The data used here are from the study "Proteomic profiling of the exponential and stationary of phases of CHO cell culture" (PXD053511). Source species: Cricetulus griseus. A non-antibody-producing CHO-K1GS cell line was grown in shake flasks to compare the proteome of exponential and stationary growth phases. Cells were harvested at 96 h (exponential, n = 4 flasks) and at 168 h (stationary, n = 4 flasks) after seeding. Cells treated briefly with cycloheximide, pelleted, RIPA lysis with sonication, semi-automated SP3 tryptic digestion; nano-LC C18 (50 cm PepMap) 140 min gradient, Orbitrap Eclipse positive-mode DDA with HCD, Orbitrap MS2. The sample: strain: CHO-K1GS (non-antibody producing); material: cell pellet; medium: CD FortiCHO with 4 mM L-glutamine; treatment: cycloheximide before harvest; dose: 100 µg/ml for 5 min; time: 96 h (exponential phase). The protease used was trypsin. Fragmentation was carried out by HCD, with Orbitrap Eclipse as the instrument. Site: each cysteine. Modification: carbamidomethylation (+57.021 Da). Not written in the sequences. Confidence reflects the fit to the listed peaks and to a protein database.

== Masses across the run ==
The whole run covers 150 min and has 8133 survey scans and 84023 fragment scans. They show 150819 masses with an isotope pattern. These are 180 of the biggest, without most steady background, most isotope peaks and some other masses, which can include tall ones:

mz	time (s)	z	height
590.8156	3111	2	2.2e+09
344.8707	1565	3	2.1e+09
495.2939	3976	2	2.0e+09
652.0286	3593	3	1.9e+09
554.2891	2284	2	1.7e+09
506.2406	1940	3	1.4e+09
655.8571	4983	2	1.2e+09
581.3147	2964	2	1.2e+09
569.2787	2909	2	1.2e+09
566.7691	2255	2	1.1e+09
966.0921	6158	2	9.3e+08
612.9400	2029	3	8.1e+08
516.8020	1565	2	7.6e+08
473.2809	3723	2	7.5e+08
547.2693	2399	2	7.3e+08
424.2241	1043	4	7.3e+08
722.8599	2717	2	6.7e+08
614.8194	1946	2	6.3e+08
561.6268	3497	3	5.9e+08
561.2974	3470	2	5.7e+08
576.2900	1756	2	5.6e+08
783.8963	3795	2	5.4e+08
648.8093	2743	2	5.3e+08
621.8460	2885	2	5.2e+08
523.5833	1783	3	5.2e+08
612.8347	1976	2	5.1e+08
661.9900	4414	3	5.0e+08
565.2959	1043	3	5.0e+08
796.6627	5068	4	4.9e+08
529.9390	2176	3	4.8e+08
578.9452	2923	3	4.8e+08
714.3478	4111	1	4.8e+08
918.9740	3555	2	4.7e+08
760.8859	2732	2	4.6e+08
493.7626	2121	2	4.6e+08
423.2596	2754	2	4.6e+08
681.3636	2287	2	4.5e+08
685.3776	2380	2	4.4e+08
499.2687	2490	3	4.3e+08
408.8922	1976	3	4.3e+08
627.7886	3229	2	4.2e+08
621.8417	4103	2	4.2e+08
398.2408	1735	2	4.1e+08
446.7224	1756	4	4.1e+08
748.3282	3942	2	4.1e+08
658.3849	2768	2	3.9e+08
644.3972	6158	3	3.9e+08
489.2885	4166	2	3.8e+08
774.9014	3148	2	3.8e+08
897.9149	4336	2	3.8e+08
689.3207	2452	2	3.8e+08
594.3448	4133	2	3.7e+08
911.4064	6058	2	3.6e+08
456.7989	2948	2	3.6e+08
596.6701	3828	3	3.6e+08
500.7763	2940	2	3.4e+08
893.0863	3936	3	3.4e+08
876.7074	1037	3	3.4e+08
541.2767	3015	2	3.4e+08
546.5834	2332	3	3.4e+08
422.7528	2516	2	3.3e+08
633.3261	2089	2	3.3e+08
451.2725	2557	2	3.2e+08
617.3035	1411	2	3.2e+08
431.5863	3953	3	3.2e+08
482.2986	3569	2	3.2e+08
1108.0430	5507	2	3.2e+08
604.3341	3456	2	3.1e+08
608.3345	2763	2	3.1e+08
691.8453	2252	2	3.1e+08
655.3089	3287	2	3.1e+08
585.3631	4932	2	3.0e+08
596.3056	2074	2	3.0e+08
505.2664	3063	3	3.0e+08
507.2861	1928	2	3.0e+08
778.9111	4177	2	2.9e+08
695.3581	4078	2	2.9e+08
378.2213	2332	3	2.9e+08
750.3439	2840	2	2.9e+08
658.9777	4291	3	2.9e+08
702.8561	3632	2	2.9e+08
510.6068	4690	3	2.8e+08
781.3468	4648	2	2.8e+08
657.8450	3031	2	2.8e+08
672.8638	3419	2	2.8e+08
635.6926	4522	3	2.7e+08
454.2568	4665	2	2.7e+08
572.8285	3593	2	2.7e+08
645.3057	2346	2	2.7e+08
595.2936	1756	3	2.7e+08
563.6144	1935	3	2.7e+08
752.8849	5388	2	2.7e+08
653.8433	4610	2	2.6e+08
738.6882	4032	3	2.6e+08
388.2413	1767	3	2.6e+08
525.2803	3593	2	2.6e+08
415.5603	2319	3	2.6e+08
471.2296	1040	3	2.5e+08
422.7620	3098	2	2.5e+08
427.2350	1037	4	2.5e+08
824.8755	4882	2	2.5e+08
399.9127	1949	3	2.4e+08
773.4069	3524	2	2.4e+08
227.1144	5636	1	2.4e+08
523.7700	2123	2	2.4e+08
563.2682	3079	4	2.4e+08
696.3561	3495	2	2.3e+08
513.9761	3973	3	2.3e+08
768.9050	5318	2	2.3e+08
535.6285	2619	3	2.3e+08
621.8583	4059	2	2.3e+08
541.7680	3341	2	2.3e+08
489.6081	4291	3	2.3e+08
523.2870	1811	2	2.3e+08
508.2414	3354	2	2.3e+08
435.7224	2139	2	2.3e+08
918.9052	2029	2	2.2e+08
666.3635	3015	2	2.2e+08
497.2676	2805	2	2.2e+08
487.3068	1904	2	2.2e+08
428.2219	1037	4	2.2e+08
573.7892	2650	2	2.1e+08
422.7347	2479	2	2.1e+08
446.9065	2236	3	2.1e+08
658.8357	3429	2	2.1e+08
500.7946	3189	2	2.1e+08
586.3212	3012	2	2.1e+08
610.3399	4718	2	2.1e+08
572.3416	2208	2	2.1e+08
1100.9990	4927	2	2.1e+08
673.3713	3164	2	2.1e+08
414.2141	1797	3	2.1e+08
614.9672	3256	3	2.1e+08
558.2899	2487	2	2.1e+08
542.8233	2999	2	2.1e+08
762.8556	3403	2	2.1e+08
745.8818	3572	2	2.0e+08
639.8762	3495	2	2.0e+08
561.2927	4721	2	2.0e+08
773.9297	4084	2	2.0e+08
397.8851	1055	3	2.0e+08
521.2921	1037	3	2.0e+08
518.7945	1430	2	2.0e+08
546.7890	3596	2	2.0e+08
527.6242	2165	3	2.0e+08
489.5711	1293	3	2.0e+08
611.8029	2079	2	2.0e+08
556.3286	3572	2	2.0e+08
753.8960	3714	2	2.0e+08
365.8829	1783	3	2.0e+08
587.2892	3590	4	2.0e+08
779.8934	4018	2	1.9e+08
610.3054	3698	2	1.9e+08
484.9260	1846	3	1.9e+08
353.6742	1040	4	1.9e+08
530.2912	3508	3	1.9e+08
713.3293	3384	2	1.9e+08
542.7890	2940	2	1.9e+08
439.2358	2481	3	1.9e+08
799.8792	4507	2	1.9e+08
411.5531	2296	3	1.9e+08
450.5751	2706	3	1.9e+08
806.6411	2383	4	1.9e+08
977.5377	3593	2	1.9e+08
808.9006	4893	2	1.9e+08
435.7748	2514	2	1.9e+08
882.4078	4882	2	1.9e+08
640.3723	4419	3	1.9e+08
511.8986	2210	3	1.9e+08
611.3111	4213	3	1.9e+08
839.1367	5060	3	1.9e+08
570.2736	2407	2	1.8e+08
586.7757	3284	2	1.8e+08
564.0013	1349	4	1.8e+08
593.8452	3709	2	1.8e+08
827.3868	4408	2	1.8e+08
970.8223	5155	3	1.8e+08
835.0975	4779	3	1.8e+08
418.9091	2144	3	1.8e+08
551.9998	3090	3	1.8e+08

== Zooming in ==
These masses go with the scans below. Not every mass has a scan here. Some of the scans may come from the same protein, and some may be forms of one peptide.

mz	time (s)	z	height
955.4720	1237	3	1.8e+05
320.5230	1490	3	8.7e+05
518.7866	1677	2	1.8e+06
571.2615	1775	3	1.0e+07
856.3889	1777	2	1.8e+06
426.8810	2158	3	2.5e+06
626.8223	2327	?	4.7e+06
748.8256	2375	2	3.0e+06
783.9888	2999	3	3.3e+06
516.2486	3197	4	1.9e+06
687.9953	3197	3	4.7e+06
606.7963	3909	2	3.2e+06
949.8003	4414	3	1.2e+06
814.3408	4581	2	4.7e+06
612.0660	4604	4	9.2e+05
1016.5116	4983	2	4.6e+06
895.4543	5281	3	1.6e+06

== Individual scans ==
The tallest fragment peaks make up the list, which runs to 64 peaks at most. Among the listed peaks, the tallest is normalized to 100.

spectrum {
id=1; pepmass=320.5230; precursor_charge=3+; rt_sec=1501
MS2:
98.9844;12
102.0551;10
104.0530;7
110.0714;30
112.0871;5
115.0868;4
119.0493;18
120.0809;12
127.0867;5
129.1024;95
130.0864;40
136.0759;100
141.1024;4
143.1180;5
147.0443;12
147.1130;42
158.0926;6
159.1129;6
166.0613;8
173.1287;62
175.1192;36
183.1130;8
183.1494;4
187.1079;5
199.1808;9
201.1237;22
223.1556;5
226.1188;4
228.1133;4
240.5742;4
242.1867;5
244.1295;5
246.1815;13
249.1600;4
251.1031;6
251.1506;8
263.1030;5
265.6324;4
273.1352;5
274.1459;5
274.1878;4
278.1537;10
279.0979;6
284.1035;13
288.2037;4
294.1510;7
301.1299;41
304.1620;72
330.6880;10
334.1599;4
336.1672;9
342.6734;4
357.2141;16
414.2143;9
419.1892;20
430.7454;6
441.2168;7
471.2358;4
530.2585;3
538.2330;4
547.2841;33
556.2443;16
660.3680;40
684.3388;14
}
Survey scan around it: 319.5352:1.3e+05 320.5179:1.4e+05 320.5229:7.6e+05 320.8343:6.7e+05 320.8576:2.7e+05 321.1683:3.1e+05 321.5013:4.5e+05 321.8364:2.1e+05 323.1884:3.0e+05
Fragment assignments: y1 = 175.12; y2 = 304.16; y3 = 419.19; y4 = 547.28; y4^2 = 274.15; y5 = 660.37; y5^2 = 330.69; y7^2 = 430.75; b2 = 187.11; y1-NH3 = 158.09; y4-NH3 = 530.26; y4-NH3^2 = 265.63; a2 = 159.11; internal-LKD = 357.21; imm. E = 102.06; imm. R-NH3 = 112.09
Possible peptides:
  VSLLKDER - firm, 99%
From: U3 small nucleolar ribonucleoprotein protein MPP10 (Mphosph10, A0A061IAD5)

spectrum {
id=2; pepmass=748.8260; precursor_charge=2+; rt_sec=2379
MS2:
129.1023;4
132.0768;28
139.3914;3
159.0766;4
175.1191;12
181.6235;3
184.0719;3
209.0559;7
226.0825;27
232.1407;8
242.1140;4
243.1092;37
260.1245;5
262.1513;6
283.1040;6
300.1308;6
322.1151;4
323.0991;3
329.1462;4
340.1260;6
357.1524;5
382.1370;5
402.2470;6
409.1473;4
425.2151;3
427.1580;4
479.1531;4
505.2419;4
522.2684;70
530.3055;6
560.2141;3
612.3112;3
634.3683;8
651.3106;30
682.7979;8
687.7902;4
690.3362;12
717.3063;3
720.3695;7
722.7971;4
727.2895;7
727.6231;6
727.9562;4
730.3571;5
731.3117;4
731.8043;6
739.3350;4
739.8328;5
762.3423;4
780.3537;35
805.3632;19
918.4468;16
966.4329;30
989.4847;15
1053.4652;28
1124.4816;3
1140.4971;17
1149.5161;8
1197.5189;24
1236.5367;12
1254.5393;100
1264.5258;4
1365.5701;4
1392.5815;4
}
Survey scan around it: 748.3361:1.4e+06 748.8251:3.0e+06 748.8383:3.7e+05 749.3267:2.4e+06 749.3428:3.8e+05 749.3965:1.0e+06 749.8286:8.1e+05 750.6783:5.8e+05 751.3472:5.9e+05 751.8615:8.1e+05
Fragment assignments: y1 = 175.12; y2 = 262.15; y3 = 425.22; y4 = 522.27; y5 = 651.31; y6 = 780.35; y7 = 966.43; y8 = 1053.47; y9 = 1140.50; y10 = 1197.52; y11 = 1254.54; b2 = 243.11; b3 = 300.13; b4 = 357.15; y4-NH3 = 505.24; y6-H2O = 762.34; y11-H2O = 1236.54; y12-NH3 = 1365.57; y12-H2O^2 = 682.80; b2-NH3 = 226.08; b3-NH3 = 283.10; b4-NH3 = 340.13; b5-NH3 = 427.16
Possible peptides:
  NQGGSSWEEPYSR - firm, 99%
From: DBIRD complex subunit ZNF326 (Znf326, A0A9J7GB86)

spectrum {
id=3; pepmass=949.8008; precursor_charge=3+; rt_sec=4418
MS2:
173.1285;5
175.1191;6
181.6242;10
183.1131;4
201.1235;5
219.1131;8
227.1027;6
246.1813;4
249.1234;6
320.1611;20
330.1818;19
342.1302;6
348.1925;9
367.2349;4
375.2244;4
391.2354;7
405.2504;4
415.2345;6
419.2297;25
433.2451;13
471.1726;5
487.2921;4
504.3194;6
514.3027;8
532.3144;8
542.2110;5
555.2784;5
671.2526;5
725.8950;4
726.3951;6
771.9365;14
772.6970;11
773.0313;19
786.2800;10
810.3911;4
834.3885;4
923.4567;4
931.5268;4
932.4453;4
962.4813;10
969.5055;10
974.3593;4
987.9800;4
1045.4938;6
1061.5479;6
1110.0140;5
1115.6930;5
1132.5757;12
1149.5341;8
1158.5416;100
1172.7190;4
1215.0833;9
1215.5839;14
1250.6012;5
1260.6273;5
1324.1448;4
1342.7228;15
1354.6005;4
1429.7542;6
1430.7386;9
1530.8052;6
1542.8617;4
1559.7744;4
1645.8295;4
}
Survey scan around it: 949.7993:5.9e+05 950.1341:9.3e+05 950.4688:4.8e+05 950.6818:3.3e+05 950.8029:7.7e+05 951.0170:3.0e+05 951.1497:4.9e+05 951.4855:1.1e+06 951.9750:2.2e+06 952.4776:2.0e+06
Fragment assignments: y2 = 246.18; y3 = 375.22; y7 = 834.39; y8 = 962.48; y9 = 1061.55; y10 = 1132.58; y12 = 1342.72; y13 = 1429.75; y14 = 1530.81; y15 = 1645.83; y17^2 = 923.46; y18^2 = 987.98; y19^2 = 1045.49; y20^2 = 1110.01; y21^2 = 1158.54; y22^2 = 1215.08; y23^2 = 1250.60; y24^2 = 1324.14; b2 = 201.12; b3 = 348.19; b4 = 419.23; b5 = 532.31; y21-H2O^2 = 1149.53; b2-H2O = 183.11; b3-H2O = 330.18; b5-H2O = 514.30; a2 = 173.13; a4 = 391.24; a5 = 504.32; internal-FA = 219.11; internal-PE = 227.10; internal-TF = 249.12; internal-TFA = 320.16; internal-PED = 342.13; internal-TFAL = 433.25; internal-PEDE = 471.17; internal-PEDEA = 542.21; internal-PEDEAE = 671.25; y22^2 M+1 = 1215.58
Possible peptides:
  VTFALPEDEAEDTSPLAVKQESDEVK - firm, 99%
From: U3 small nucleolar ribonucleoprotein protein MPP10 (Mphosph10, A0A061IAD5)

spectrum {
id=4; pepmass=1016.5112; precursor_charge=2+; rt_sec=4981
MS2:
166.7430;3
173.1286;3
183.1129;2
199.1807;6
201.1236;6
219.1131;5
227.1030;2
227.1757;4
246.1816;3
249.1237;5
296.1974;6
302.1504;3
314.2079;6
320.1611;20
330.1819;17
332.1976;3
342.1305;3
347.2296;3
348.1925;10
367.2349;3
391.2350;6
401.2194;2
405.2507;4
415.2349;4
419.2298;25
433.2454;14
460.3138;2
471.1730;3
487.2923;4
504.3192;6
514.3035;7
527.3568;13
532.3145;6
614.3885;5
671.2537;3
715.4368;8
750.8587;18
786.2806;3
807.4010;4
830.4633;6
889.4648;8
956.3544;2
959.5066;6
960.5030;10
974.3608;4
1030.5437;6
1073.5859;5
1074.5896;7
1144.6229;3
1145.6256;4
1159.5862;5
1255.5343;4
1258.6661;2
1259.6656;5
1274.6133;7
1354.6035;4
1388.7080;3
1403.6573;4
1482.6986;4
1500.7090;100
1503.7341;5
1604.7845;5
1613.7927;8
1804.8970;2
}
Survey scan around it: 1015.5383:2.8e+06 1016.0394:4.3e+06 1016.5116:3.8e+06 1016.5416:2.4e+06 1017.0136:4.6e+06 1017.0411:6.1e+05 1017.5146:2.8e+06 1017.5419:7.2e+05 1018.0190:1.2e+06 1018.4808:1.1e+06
Against scan 3, the neutral mass is about 815.37 Da lighter. Shared peaks include scan 3's b2, b3, b4, b5 and y2. Shifted by that mass, divided by the ion's charge: scan 3's y12 to 527.36 (y5 here), y13 to 614.39 (y6 here), y14 to 715.44 (y7 here), y15 to 830.46 (y8 here), y21^2 to 750.86 (y14^2 here).
Fragment assignments: y2 = 246.18; y5 = 527.36; y6 = 614.39; y7 = 715.44; y8 = 830.46; y9 = 959.51; y10 = 1030.54; y11 = 1159.59; y12 = 1274.61; y13 = 1403.66; y14 = 1500.71; y14^2 = 750.86; y15 = 1613.79; y15^2 = 807.40; b2 = 201.12; b3 = 348.19; b4 = 419.23; b5 = 532.31; y14-H2O = 1482.70; b2-H2O = 183.11; b3-H2O = 330.18; b4-H2O = 401.22; b5-H2O = 514.30; a2 = 173.13; a4 = 391.24; a5 = 504.32; internal-FA = 219.11; internal-PE = 227.10; internal-TF = 249.12; internal-TFA-H2O = 302.15; internal-TFA = 320.16; internal-FAL = 332.20; internal-PED = 342.13; internal-TFAL = 433.25; internal-PEDE = 471.17; internal-PEDEAE = 671.25
Possible peptides:
  VTFALPEDEAEDTSPLAVK - firm, 99%
From: U3 small nucleolar ribonucleoprotein protein MPP10 (Mphosph10, A0A061IAD5)
Further peaks fit a co-eluting peptide: LISLTDENALAGNEELTVK (2+, m/z 1015.54): b2 = 227.18; b3 = 314.21; y3 = 347.23; y4 = 460.31; y8 = 889.46; y9 = 960.50; y10 = 1073.59; y11 = 1144.62; y12 = 1258.67

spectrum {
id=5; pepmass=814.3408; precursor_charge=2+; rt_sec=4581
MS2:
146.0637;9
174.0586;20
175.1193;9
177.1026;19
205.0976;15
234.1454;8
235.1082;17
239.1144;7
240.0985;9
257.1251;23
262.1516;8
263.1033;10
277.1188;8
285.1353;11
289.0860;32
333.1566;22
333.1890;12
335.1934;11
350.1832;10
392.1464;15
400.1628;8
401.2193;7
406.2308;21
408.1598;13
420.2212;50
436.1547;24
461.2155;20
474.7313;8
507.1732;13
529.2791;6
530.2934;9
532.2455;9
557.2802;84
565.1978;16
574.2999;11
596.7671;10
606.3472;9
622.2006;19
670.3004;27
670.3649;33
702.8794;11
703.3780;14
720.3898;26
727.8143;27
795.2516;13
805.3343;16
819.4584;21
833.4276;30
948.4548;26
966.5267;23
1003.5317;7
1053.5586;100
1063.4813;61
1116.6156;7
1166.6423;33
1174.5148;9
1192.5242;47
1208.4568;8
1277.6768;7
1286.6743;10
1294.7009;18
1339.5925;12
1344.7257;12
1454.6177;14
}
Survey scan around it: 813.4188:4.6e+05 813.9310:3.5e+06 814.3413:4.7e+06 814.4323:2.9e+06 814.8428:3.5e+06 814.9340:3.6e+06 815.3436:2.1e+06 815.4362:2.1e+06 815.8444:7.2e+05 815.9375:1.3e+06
Fragment assignments: y1 = 175.12; y2 = 262.15; y3 = 333.19; y4 = 420.22; y5 = 557.28; y6 = 670.36; y7 = 833.43; y8 = 948.45; y8^2 = 474.73; y9 = 1063.48; y9^2 = 532.25; y10 = 1192.52; y10^2 = 596.77; y11 = 1339.59; y11^2 = 670.30; y12 = 1454.62; y12^2 = 727.81; b1 = 174.06; b2 = 289.09; b3 = 436.15; b4 = 565.20; b6 = 795.25; b9 = 1208.46; y10-H2O = 1174.51; a1 = 146.06; a3 = 408.16; parent-H2O^2 = 805.33; internal-DF-CO = 235.11; internal-DF = 263.10; internal-FE = 277.12; internal-DFE = 392.15; internal-DFED = 507.17
Possible peptides:
  [Acetyl]-MDFEDDYIHSASR - firm, 99%
From: DBIRD complex subunit ZNF326 (Znf326, A0A9J7GB86)
Further peaks fit a co-eluting peptide: FHDIISDAEIEIVK (2+, m/z 814.93): b2 = 285.14; b3 = 400.16; y9 = 1003.53; y10 = 1116.62; y12 = 1344.73

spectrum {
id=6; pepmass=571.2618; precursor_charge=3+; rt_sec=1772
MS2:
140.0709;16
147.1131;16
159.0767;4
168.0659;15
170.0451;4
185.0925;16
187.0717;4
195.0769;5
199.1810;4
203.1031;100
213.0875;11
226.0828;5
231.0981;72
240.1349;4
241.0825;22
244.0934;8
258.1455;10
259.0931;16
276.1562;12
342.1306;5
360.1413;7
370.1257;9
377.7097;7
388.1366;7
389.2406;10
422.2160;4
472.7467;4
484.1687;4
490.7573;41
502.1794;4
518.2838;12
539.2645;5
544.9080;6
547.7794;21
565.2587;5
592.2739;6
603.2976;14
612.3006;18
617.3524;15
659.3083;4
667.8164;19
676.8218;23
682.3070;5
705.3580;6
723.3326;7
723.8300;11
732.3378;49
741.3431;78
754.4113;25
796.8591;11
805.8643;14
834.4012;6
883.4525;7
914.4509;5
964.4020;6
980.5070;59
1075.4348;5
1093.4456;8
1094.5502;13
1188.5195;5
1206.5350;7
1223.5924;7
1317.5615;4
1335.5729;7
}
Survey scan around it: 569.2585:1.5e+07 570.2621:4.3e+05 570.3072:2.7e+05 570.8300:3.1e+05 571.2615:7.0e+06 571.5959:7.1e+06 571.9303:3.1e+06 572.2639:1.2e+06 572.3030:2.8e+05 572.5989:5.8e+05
Fragment assignments: y1 = 147.11; y2 = 276.16; y3 = 389.24; y4 = 518.28; y5 = 617.35; y6 = 754.41; y6^2 = 377.71; y7 = 883.45; y8 = 980.51; y8^2 = 490.76; y9 = 1094.55; y9^2 = 547.78; y10 = 1223.59; y10^2 = 612.30; y11^2 = 676.82; y12^2 = 741.34; y13^2 = 805.86; b2 = 231.10; b3 = 360.14; y2-H2O = 258.15; y9-NH3^2 = 539.26; y10-H2O^2 = 603.30; y11-H2O^2 = 667.82; y12-H2O^2 = 732.34; y13-H2O^2 = 796.86; b2-H2O = 213.09; b3-H2O = 342.13; a2 = 203.10; parent-H2O^3 = 565.26; internal-EN-H2O = 226.08; internal-EE-H2O = 241.08; internal-EN = 244.09; internal-EE = 259.09; internal-EEE-H2O = 370.13; internal-EEE = 388.14; internal-EEEN = 502.18; internal-PEHVE = 592.27; internal-PEHVEI = 705.36
Possible peptides:
  TEEEENPEHVEIEK - firm, 99%
From: U3 small nucleolar ribonucleoprotein protein MPP10 (Mphosph10, A0A061IAD5)

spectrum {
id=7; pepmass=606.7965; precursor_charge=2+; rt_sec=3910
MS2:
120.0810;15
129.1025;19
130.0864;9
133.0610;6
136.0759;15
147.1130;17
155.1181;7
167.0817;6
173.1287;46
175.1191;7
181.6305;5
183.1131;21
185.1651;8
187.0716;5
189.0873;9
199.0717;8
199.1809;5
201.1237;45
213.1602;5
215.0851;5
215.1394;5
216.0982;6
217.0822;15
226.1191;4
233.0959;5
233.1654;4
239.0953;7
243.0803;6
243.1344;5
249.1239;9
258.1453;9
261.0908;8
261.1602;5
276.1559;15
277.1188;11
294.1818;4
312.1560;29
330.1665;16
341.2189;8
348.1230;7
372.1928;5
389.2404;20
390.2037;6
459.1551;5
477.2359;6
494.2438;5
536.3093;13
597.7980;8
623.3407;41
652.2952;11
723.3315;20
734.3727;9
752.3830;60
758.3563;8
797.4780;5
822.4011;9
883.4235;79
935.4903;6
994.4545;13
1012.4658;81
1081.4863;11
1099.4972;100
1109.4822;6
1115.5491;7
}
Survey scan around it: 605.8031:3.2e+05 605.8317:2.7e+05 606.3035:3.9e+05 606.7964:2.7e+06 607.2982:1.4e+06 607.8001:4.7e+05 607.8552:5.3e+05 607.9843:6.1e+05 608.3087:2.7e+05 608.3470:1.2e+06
Fragment assignments: y1 = 147.11; y2 = 276.16; y3 = 389.24; y4 = 536.31; y5 = 623.34; y6 = 752.38; y7 = 883.42; y8 = 1012.47; y9 = 1099.50; b2 = 201.12; b3 = 330.17; y1-H2O = 129.10; y1-NH3 = 130.09; y2-H2O = 258.15; y6-H2O = 734.37; y8-H2O = 994.45; y9-H2O = 1081.49; b2-H2O = 183.11; b3-H2O = 312.16; a2 = 173.13; internal-SE-CO = 189.09; internal-SE-H2O = 199.07; internal-LE-CO = 215.14; internal-SE = 217.08; internal-EM-CO = 233.10; internal-FL-CO = 233.17; internal-EM-H2O = 243.08; internal-LE = 243.13; internal-EM = 261.09; internal-FL = 261.16; internal-SEM = 348.12; internal-ESFL = 477.24; imm. F = 120.08
Possible peptides:
  LSEMESFLEK - firm, 99%
From: U3 small nucleolar ribonucleoprotein protein MPP10 (Mphosph10, A0A061IAD5)
Further peaks fit a co-eluting peptide: EFLVAGGEDFK (2+, m/z 606.30): b2 = 277.12; y2 = 294.18; b3 = 390.20; y6 = 652.30; y7 = 723.33; y8 = 822.40; y9 = 935.49

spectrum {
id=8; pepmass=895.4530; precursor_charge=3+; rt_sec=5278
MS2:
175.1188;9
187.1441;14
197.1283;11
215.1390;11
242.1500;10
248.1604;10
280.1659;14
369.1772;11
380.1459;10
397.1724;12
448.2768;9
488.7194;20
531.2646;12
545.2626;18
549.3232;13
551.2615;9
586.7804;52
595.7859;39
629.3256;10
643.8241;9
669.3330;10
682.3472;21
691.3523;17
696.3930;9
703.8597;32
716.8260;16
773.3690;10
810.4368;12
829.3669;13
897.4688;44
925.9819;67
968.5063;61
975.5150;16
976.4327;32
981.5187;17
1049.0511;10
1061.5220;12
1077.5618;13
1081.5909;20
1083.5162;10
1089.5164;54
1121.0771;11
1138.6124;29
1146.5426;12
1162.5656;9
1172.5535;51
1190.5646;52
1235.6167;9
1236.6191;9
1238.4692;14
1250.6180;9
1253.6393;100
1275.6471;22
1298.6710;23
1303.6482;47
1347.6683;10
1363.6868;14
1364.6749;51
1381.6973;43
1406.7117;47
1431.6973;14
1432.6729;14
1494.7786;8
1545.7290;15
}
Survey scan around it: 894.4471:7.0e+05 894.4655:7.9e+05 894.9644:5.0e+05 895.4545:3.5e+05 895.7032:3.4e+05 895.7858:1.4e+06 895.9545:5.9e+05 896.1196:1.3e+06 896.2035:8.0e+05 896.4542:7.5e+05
Fragment assignments: y2 = 248.16; y4 = 448.28; y5 = 549.32; y6 = 696.39; y7 = 810.44; y8 = 897.47; y9 = 968.51; y10 = 1081.59; y11 = 1138.61; y12 = 1253.64; y13 = 1381.70; y13^2 = 691.35; y14 = 1494.78; b6 = 669.33; b7 = 829.37; b8 = 976.43; b8^2 = 488.72; b9 = 1089.52; b9^2 = 545.26; b10 = 1190.56; b10^2 = 595.79; b11 = 1303.65; b12 = 1431.70; y12-NH3 = 1236.62; y13-H2O = 1363.69; y13-NH3 = 1364.67; y13-H2O^2 = 682.35; b10-H2O = 1172.55; b10-H2O^2 = 586.78; a9 = 1061.52; a10 = 1162.57; a11 = 1275.65; internal-LT-CO = 187.14; internal-LT-H2O = 197.13; internal-LT = 215.14; internal-IQ = 242.15
Possible peptides:
  ATNRPECFLTIQN[Deamidated]GLASNFTSLTK - firm, 99%
From: U3 small nucleolar ribonucleoprotein protein MPP10 (Mphosph10, A0A061IAD5)

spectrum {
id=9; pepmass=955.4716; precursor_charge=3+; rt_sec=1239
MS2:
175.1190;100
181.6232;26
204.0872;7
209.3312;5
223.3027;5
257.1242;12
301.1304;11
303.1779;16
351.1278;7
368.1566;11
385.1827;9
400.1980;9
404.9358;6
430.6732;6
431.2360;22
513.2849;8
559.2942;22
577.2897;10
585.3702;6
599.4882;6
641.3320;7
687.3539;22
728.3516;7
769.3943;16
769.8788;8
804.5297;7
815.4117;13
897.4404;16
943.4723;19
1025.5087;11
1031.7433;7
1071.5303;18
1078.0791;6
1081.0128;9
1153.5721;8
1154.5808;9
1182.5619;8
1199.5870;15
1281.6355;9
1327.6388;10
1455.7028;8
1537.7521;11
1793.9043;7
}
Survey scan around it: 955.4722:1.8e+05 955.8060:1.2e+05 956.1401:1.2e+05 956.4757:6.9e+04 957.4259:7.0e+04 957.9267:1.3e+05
Fragment assignments: y1 = 175.12; y2 = 303.18; y3 = 431.24; y4 = 559.29; y5 = 687.35; y6 = 815.41; y7 = 943.47; y8 = 1071.53; y9 = 1199.59; y10 = 1327.64; y11 = 1455.70; y11^2 = 728.35; b2 = 301.13; b3 = 400.20; b4 = 513.28; b6 = 769.39; b8 = 1025.51; b9 = 1153.57; b9^2 = 577.29; b10 = 1281.64; b12 = 1537.75; y9-NH3 = 1182.56; b17-NH3^2 = 1081.01; internal-QQ = 257.12; internal-QQQ = 385.18; b9 M+1 = 1154.58
Possible peptides:
  YHVLQQQQQQQQQQQQQQQQQR - firm, 99%
From: TBC1 domain family member 5 (H671_1g1689, A0A061ILE1)

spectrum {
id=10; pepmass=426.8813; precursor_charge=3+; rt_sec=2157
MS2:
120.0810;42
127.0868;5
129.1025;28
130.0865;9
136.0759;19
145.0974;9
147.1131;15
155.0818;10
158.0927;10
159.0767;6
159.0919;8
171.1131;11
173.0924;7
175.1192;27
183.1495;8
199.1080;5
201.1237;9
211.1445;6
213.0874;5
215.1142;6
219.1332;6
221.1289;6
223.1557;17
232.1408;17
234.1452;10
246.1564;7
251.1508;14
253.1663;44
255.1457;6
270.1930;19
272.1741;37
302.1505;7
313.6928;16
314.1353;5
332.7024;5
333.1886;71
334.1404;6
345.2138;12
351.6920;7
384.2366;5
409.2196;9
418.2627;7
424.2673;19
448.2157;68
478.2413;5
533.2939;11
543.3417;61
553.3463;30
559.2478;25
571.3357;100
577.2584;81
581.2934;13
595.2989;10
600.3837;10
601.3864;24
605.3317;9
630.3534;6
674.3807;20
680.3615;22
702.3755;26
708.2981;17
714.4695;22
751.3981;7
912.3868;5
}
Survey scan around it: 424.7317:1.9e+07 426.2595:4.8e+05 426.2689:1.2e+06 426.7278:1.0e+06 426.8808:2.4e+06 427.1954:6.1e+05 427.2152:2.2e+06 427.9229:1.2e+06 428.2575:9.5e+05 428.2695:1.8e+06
Fragment assignments: y1 = 175.12; y2 = 232.14; y3 = 333.19; y4 = 448.22; y5 = 577.26; y6 = 708.30; y8 = 912.39; b2 = 270.19; b4 = 424.27; b5 = 571.34; b6 = 702.38; b6^2 = 351.69; y1-NH3 = 158.09; y2-NH3 = 215.11; y5-H2O = 559.25; b2-NH3 = 253.17; b2-NH3^2 = 127.09; a5 = 543.34; a6 = 674.38; internal-PG = 155.08; internal-TG = 159.08; internal-PGF = 302.15; imm. F = 120.08
Possible peptides:
  LRPGFMEDTGR - firm, 99%
From: DBIRD complex subunit ZNF326 (Znf326, A0A9J7GB86)

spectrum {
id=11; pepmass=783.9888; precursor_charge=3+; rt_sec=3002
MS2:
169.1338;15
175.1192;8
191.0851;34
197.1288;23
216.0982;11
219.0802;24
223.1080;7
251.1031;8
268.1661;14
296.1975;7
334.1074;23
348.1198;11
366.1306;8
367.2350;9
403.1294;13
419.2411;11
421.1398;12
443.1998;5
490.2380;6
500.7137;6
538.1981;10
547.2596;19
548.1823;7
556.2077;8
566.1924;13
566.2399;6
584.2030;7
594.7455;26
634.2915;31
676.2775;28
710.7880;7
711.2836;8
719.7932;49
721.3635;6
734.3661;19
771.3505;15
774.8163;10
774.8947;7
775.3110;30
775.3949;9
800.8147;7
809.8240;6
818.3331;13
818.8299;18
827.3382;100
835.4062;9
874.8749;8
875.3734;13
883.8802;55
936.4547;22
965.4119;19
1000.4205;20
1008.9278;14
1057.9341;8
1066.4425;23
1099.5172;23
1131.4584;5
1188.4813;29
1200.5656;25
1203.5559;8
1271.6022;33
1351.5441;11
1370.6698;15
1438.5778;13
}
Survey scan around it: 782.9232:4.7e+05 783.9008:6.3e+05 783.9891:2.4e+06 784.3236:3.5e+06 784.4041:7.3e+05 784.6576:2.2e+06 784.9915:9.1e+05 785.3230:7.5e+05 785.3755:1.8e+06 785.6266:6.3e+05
Fragment assignments: y1 = 175.12; y6 = 490.24; y7 = 547.26; y8 = 634.29; y9 = 771.35; y10^2 = 443.20; y11 = 1000.42; y11^2 = 500.71; y12 = 1131.46; y12^2 = 566.24; y13 = 1188.48; y13^2 = 594.75; y14 = 1351.54; y14^2 = 676.28; y15 = 1438.58; y15^2 = 719.79; y17^2 = 827.34; y18^2 = 883.88; y19^2 = 965.41; y20^2 = 1008.93; y21^2 = 1066.44; b2 = 219.08; b3 = 334.11; b4 = 421.14; b5 = 584.20; y15-H2O^2 = 710.79; y15-NH3^2 = 711.28; y16-H2O^2 = 774.82; y16-NH3^2 = 775.31; y17-H2O^2 = 818.33; y17-NH3^2 = 818.83; y18-H2O^2 = 874.87; y18-NH3^2 = 875.37; y21-NH3^2 = 1057.93; b4-H2O = 403.13; b5-H2O = 566.19; a2 = 191.09; a5 = 556.21; internal-SQ = 216.10; internal-SY-CO = 223.11; internal-SY = 251.10; internal-DSY-H2O = 348.12; internal-DSY = 366.13
Possible peptides:
  SMDSYLSQSYGMDNHSGGGGGSR - firm, 99%
From: DBIRD complex subunit ZNF326 (Znf326, A0A9J7GB86)
Further peaks fit a co-eluting peptide: VPVATYTNSSQPFR (2+, m/z 783.90): b2 = 197.13; b3 = 296.20; b4 = 367.24; y3 = 419.24; y6 = 721.36; y7 = 835.41; y8 = 936.45; y9 = 1099.52; y10 = 1200.57; y11 = 1271.60; y12 = 1370.67

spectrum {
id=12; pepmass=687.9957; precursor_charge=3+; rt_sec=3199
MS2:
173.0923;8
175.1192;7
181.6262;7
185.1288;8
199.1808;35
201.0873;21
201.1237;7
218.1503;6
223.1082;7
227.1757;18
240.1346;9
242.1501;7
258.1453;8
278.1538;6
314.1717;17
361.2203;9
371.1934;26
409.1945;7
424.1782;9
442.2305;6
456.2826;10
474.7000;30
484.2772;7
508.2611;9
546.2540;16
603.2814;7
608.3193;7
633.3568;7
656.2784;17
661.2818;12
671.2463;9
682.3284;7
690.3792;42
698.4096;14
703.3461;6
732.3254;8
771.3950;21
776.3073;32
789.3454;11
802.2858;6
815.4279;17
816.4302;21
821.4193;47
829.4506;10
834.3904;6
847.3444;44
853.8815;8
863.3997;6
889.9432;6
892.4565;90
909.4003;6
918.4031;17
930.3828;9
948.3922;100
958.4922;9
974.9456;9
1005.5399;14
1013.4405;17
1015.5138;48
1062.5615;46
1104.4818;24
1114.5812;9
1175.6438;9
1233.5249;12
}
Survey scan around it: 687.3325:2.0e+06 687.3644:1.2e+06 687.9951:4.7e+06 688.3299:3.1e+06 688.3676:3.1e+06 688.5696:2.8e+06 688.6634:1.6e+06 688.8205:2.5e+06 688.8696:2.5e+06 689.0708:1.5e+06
Fragment assignments: y2 = 278.15; y3 = 409.19; y4 = 546.25; y5 = 661.28; y6 = 776.31; y7 = 847.34; y7^2 = 424.18; y8 = 948.39; y8^2 = 474.70; y10 = 1104.48; y11 = 1233.52; y13^2 = 732.33; y15^2 = 853.88; y16^2 = 918.40; y17^2 = 974.95; b2 = 227.18; b6 = 698.41; b7 = 829.45; b8 = 958.49; b9 = 1015.51; b9^2 = 508.26; b10 = 1114.58; b11^2 = 608.32; y8-H2O = 930.38; y16-H2O^2 = 909.40; a2 = 199.18; internal-TA = 173.09; internal-VT = 201.12; internal-EK-H2O = 240.13; internal-EK = 258.15
Possible peptides:
  IIEKDVMEGVTADDHMMK - firm, 99%
From: DBIRD complex subunit ZNF326 (Znf326, A0A9J7GB86)
Further peaks fit a co-eluting peptide: AEIGIAMGSGTAVAK (2+, m/z 688.37): b2 = 201.09; y2 = 218.15; b3 = 314.17; b4 = 371.19; b5 = 484.28; y7 = 633.36; y8 = 690.38; y9 = 821.42; y10 = 892.46; y11 = 1005.54; y12 = 1062.56; y13 = 1175.64

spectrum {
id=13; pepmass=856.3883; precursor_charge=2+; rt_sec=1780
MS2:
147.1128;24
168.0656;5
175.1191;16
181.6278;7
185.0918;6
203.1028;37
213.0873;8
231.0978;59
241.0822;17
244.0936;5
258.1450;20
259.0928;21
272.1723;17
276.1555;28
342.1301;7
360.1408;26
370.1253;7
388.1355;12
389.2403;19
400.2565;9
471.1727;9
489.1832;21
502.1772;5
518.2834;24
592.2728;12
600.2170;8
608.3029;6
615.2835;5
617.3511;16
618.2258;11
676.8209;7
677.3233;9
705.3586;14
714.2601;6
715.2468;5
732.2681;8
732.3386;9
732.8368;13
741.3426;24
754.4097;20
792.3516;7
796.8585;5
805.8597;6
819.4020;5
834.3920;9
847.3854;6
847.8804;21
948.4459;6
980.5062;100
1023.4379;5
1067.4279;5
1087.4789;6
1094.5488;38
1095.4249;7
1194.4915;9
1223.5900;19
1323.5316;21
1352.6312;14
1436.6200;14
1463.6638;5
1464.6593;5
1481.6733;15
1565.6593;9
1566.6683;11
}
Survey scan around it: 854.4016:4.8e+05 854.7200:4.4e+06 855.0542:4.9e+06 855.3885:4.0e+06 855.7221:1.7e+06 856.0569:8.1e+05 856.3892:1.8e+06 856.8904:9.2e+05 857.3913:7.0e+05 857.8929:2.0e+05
The same neutral mass as scan 6, at another charge and at about the same time. Shared peaks include scan 6's y5, y6, y8, y9, y10, y11^2, y12^2 and y13^2.
Fragment assignments: y1 = 147.11; y2 = 276.16; y3 = 389.24; y4 = 518.28; y5 = 617.35; y6 = 754.41; y8 = 980.51; y9 = 1094.55; y10 = 1223.59; y11 = 1352.63; y11^2 = 676.82; y12 = 1481.67; y12^2 = 741.34; y13^2 = 805.86; b2 = 231.10; b3 = 360.14; b4 = 489.18; b5 = 618.23; b6 = 732.27; b9 = 1095.42; b10 = 1194.49; b11 = 1323.53; b12 = 1436.62; b13 = 1565.66; y2-H2O = 258.15; y12-H2O = 1463.66; y12-NH3 = 1464.66; y12-H2O^2 = 732.34; y13-H2O^2 = 796.86; b2-H2O = 213.09; b3-H2O = 342.13; b4-H2O = 471.17; b5-H2O = 600.22; b6-H2O = 714.26; b6-NH3 = 715.25; a2 = 203.10; a9 = 1067.43; parent-H2O^2 = 847.39; parent-NH3^2 = 847.88; internal-EE-H2O = 241.08; internal-EN = 244.09; internal-EE = 259.09; internal-EEE-H2O = 370.13; internal-EEE = 388.14; internal-EEEN = 502.18; internal-PEHVE = 592.27; internal-PEHVEI = 705.36; y11^2 M+1 = 677.32; y12-H2O^2 M+1 = 732.84; b13 M+1 = 1566.67
Possible peptides:
  TEEEENPEHVEIEK - firm, 99%
From: U3 small nucleolar ribonucleoprotein protein MPP10 (Mphosph10, A0A061IAD5)

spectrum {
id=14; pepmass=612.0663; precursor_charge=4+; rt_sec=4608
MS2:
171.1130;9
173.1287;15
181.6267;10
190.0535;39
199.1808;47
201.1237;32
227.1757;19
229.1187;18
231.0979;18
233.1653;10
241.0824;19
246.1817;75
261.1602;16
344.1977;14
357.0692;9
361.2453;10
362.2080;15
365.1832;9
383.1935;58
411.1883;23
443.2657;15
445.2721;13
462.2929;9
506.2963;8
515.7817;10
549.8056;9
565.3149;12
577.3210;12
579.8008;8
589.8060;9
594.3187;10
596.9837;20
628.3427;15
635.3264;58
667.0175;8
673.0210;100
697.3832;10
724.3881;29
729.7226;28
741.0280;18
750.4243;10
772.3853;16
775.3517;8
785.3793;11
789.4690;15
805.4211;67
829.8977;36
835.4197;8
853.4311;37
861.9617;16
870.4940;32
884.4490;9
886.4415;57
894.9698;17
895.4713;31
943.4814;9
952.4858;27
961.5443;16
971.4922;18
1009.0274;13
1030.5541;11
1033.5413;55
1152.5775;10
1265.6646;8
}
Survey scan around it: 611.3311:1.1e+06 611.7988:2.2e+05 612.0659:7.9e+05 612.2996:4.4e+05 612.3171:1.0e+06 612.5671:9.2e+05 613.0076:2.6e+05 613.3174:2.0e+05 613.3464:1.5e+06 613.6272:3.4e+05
Fragment assignments: y2 = 246.18; y9 = 1030.55; y9^2 = 515.78; y10^2 = 565.31; y13^2 = 750.42; y16^2 = 894.97; y16^3 = 596.98; y17^2 = 952.49; y17^3 = 635.33; y18^2 = 1009.03; y18^3 = 673.02; y20^3 = 729.72; y21^4 = 579.80; y17-H2O^2 = 943.48; b2-H2O = 241.08; b4-H2O = 411.19; a2 = 231.10; y16^2 M+1 = 895.47
Possible peptides:
  EEGIIDSSDKEIVAEAERLDVK - good, 90%
From: Eukaryotic translation initiation factor 5 (Eif5, A0A3L7HLB9)
Further peaks fit a co-eluting peptide: LLSEKLDAIEFTDTIK (3+, m/z 612.67): b2 = 227.18; y3 = 361.25; y5 = 577.32; y6 = 724.39; y7 = 853.43; b8 = 870.49; y10 = 1152.58; y11 = 1265.66

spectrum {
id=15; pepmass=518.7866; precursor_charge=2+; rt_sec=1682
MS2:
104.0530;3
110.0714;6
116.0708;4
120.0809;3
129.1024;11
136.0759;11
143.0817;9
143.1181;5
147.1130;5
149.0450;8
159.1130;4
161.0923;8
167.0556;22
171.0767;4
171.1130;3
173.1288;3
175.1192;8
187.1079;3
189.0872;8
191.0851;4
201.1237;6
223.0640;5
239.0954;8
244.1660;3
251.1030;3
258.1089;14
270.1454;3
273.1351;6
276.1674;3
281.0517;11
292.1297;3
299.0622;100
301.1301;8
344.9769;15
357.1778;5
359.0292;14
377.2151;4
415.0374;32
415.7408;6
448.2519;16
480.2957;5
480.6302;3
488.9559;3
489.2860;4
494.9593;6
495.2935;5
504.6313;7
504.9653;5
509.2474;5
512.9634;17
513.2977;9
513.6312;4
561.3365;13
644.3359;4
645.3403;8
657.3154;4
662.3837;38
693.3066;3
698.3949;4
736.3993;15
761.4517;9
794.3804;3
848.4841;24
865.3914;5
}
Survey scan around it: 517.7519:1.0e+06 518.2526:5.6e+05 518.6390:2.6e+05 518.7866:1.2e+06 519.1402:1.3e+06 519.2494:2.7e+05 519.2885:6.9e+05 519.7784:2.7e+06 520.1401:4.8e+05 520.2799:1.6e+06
Fragment assignments: y1 = 175.12; y2 = 276.17; y3 = 377.22; y4 = 448.25; y5 = 561.34; y6 = 662.38; y7 = 761.45; y8 = 848.48; b2 = 189.09; y8-H2O^2 = 415.74; b2-H2O = 171.08; b3-H2O = 258.11; b4-H2O = 357.18; a2 = 161.09
Possible peptides:
  STSVTIATTR - firm, 99%
From: DBIRD complex subunit ZNF326 (Znf326, A0A9J7GB86)

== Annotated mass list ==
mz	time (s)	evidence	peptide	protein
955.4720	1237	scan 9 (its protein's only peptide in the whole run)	YHVLQQQQQQQQQQQQQQQQQR	TBC1 domain family member 5 (A0A061ILE1) (rests on one peptide)
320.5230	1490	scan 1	VSLLKDER	Mphosph10
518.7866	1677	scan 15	STSVTIATTR	Znf326
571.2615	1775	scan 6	TEEEENPEHVEIEK	Mphosph10
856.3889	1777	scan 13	TEEEENPEHVEIEK	Mphosph10
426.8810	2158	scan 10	LRPGFMEDTGR	Znf326
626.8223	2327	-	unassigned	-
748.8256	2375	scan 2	NQGGSSWEEPYSR	Znf326
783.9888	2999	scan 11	SMDSYLSQSYGMDNHSGGGGGSR	Znf326
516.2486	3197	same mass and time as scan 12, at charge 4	IIEKDVMEGVTADDHMMK	Znf326
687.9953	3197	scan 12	IIEKDVMEGVTADDHMMK	Znf326
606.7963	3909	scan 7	LSEMESFLEK	Mphosph10
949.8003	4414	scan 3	VTFALPEDEAEDTSPLAVKQESDEVK	Mphosph10
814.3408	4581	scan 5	[Acetyl]-MDFEDDYIHSASR	Znf326
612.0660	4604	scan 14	EEGIIDSSDKEIVAEAERLDVK	Eif5
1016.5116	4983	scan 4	VTFALPEDEAEDTSPLAVK	Mphosph10
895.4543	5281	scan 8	ATNRPECFLTIQN[Deamidated]GLASNFTSLTK	Mphosph10

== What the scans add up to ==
- Scans 1, 3, 4, 6, 7, 8 and 13: 6 peptides of U3 small nucleolar ribonucleoprotein protein MPP10 (Mphosph10, A0A061IAD5). These scans cover residues 21-44, 210-219, 331-356, 484-497 and 627-634 of its 680 residues.
- Scans 2, 5, 10, 11, 12 and 15: 6 peptides of DBIRD complex subunit ZNF326 (Znf326, A0A9J7GB86). These scans cover residues 1-13, 48-70, 126-138, 141-151, 226-235 and 384-401 of its 577 residues.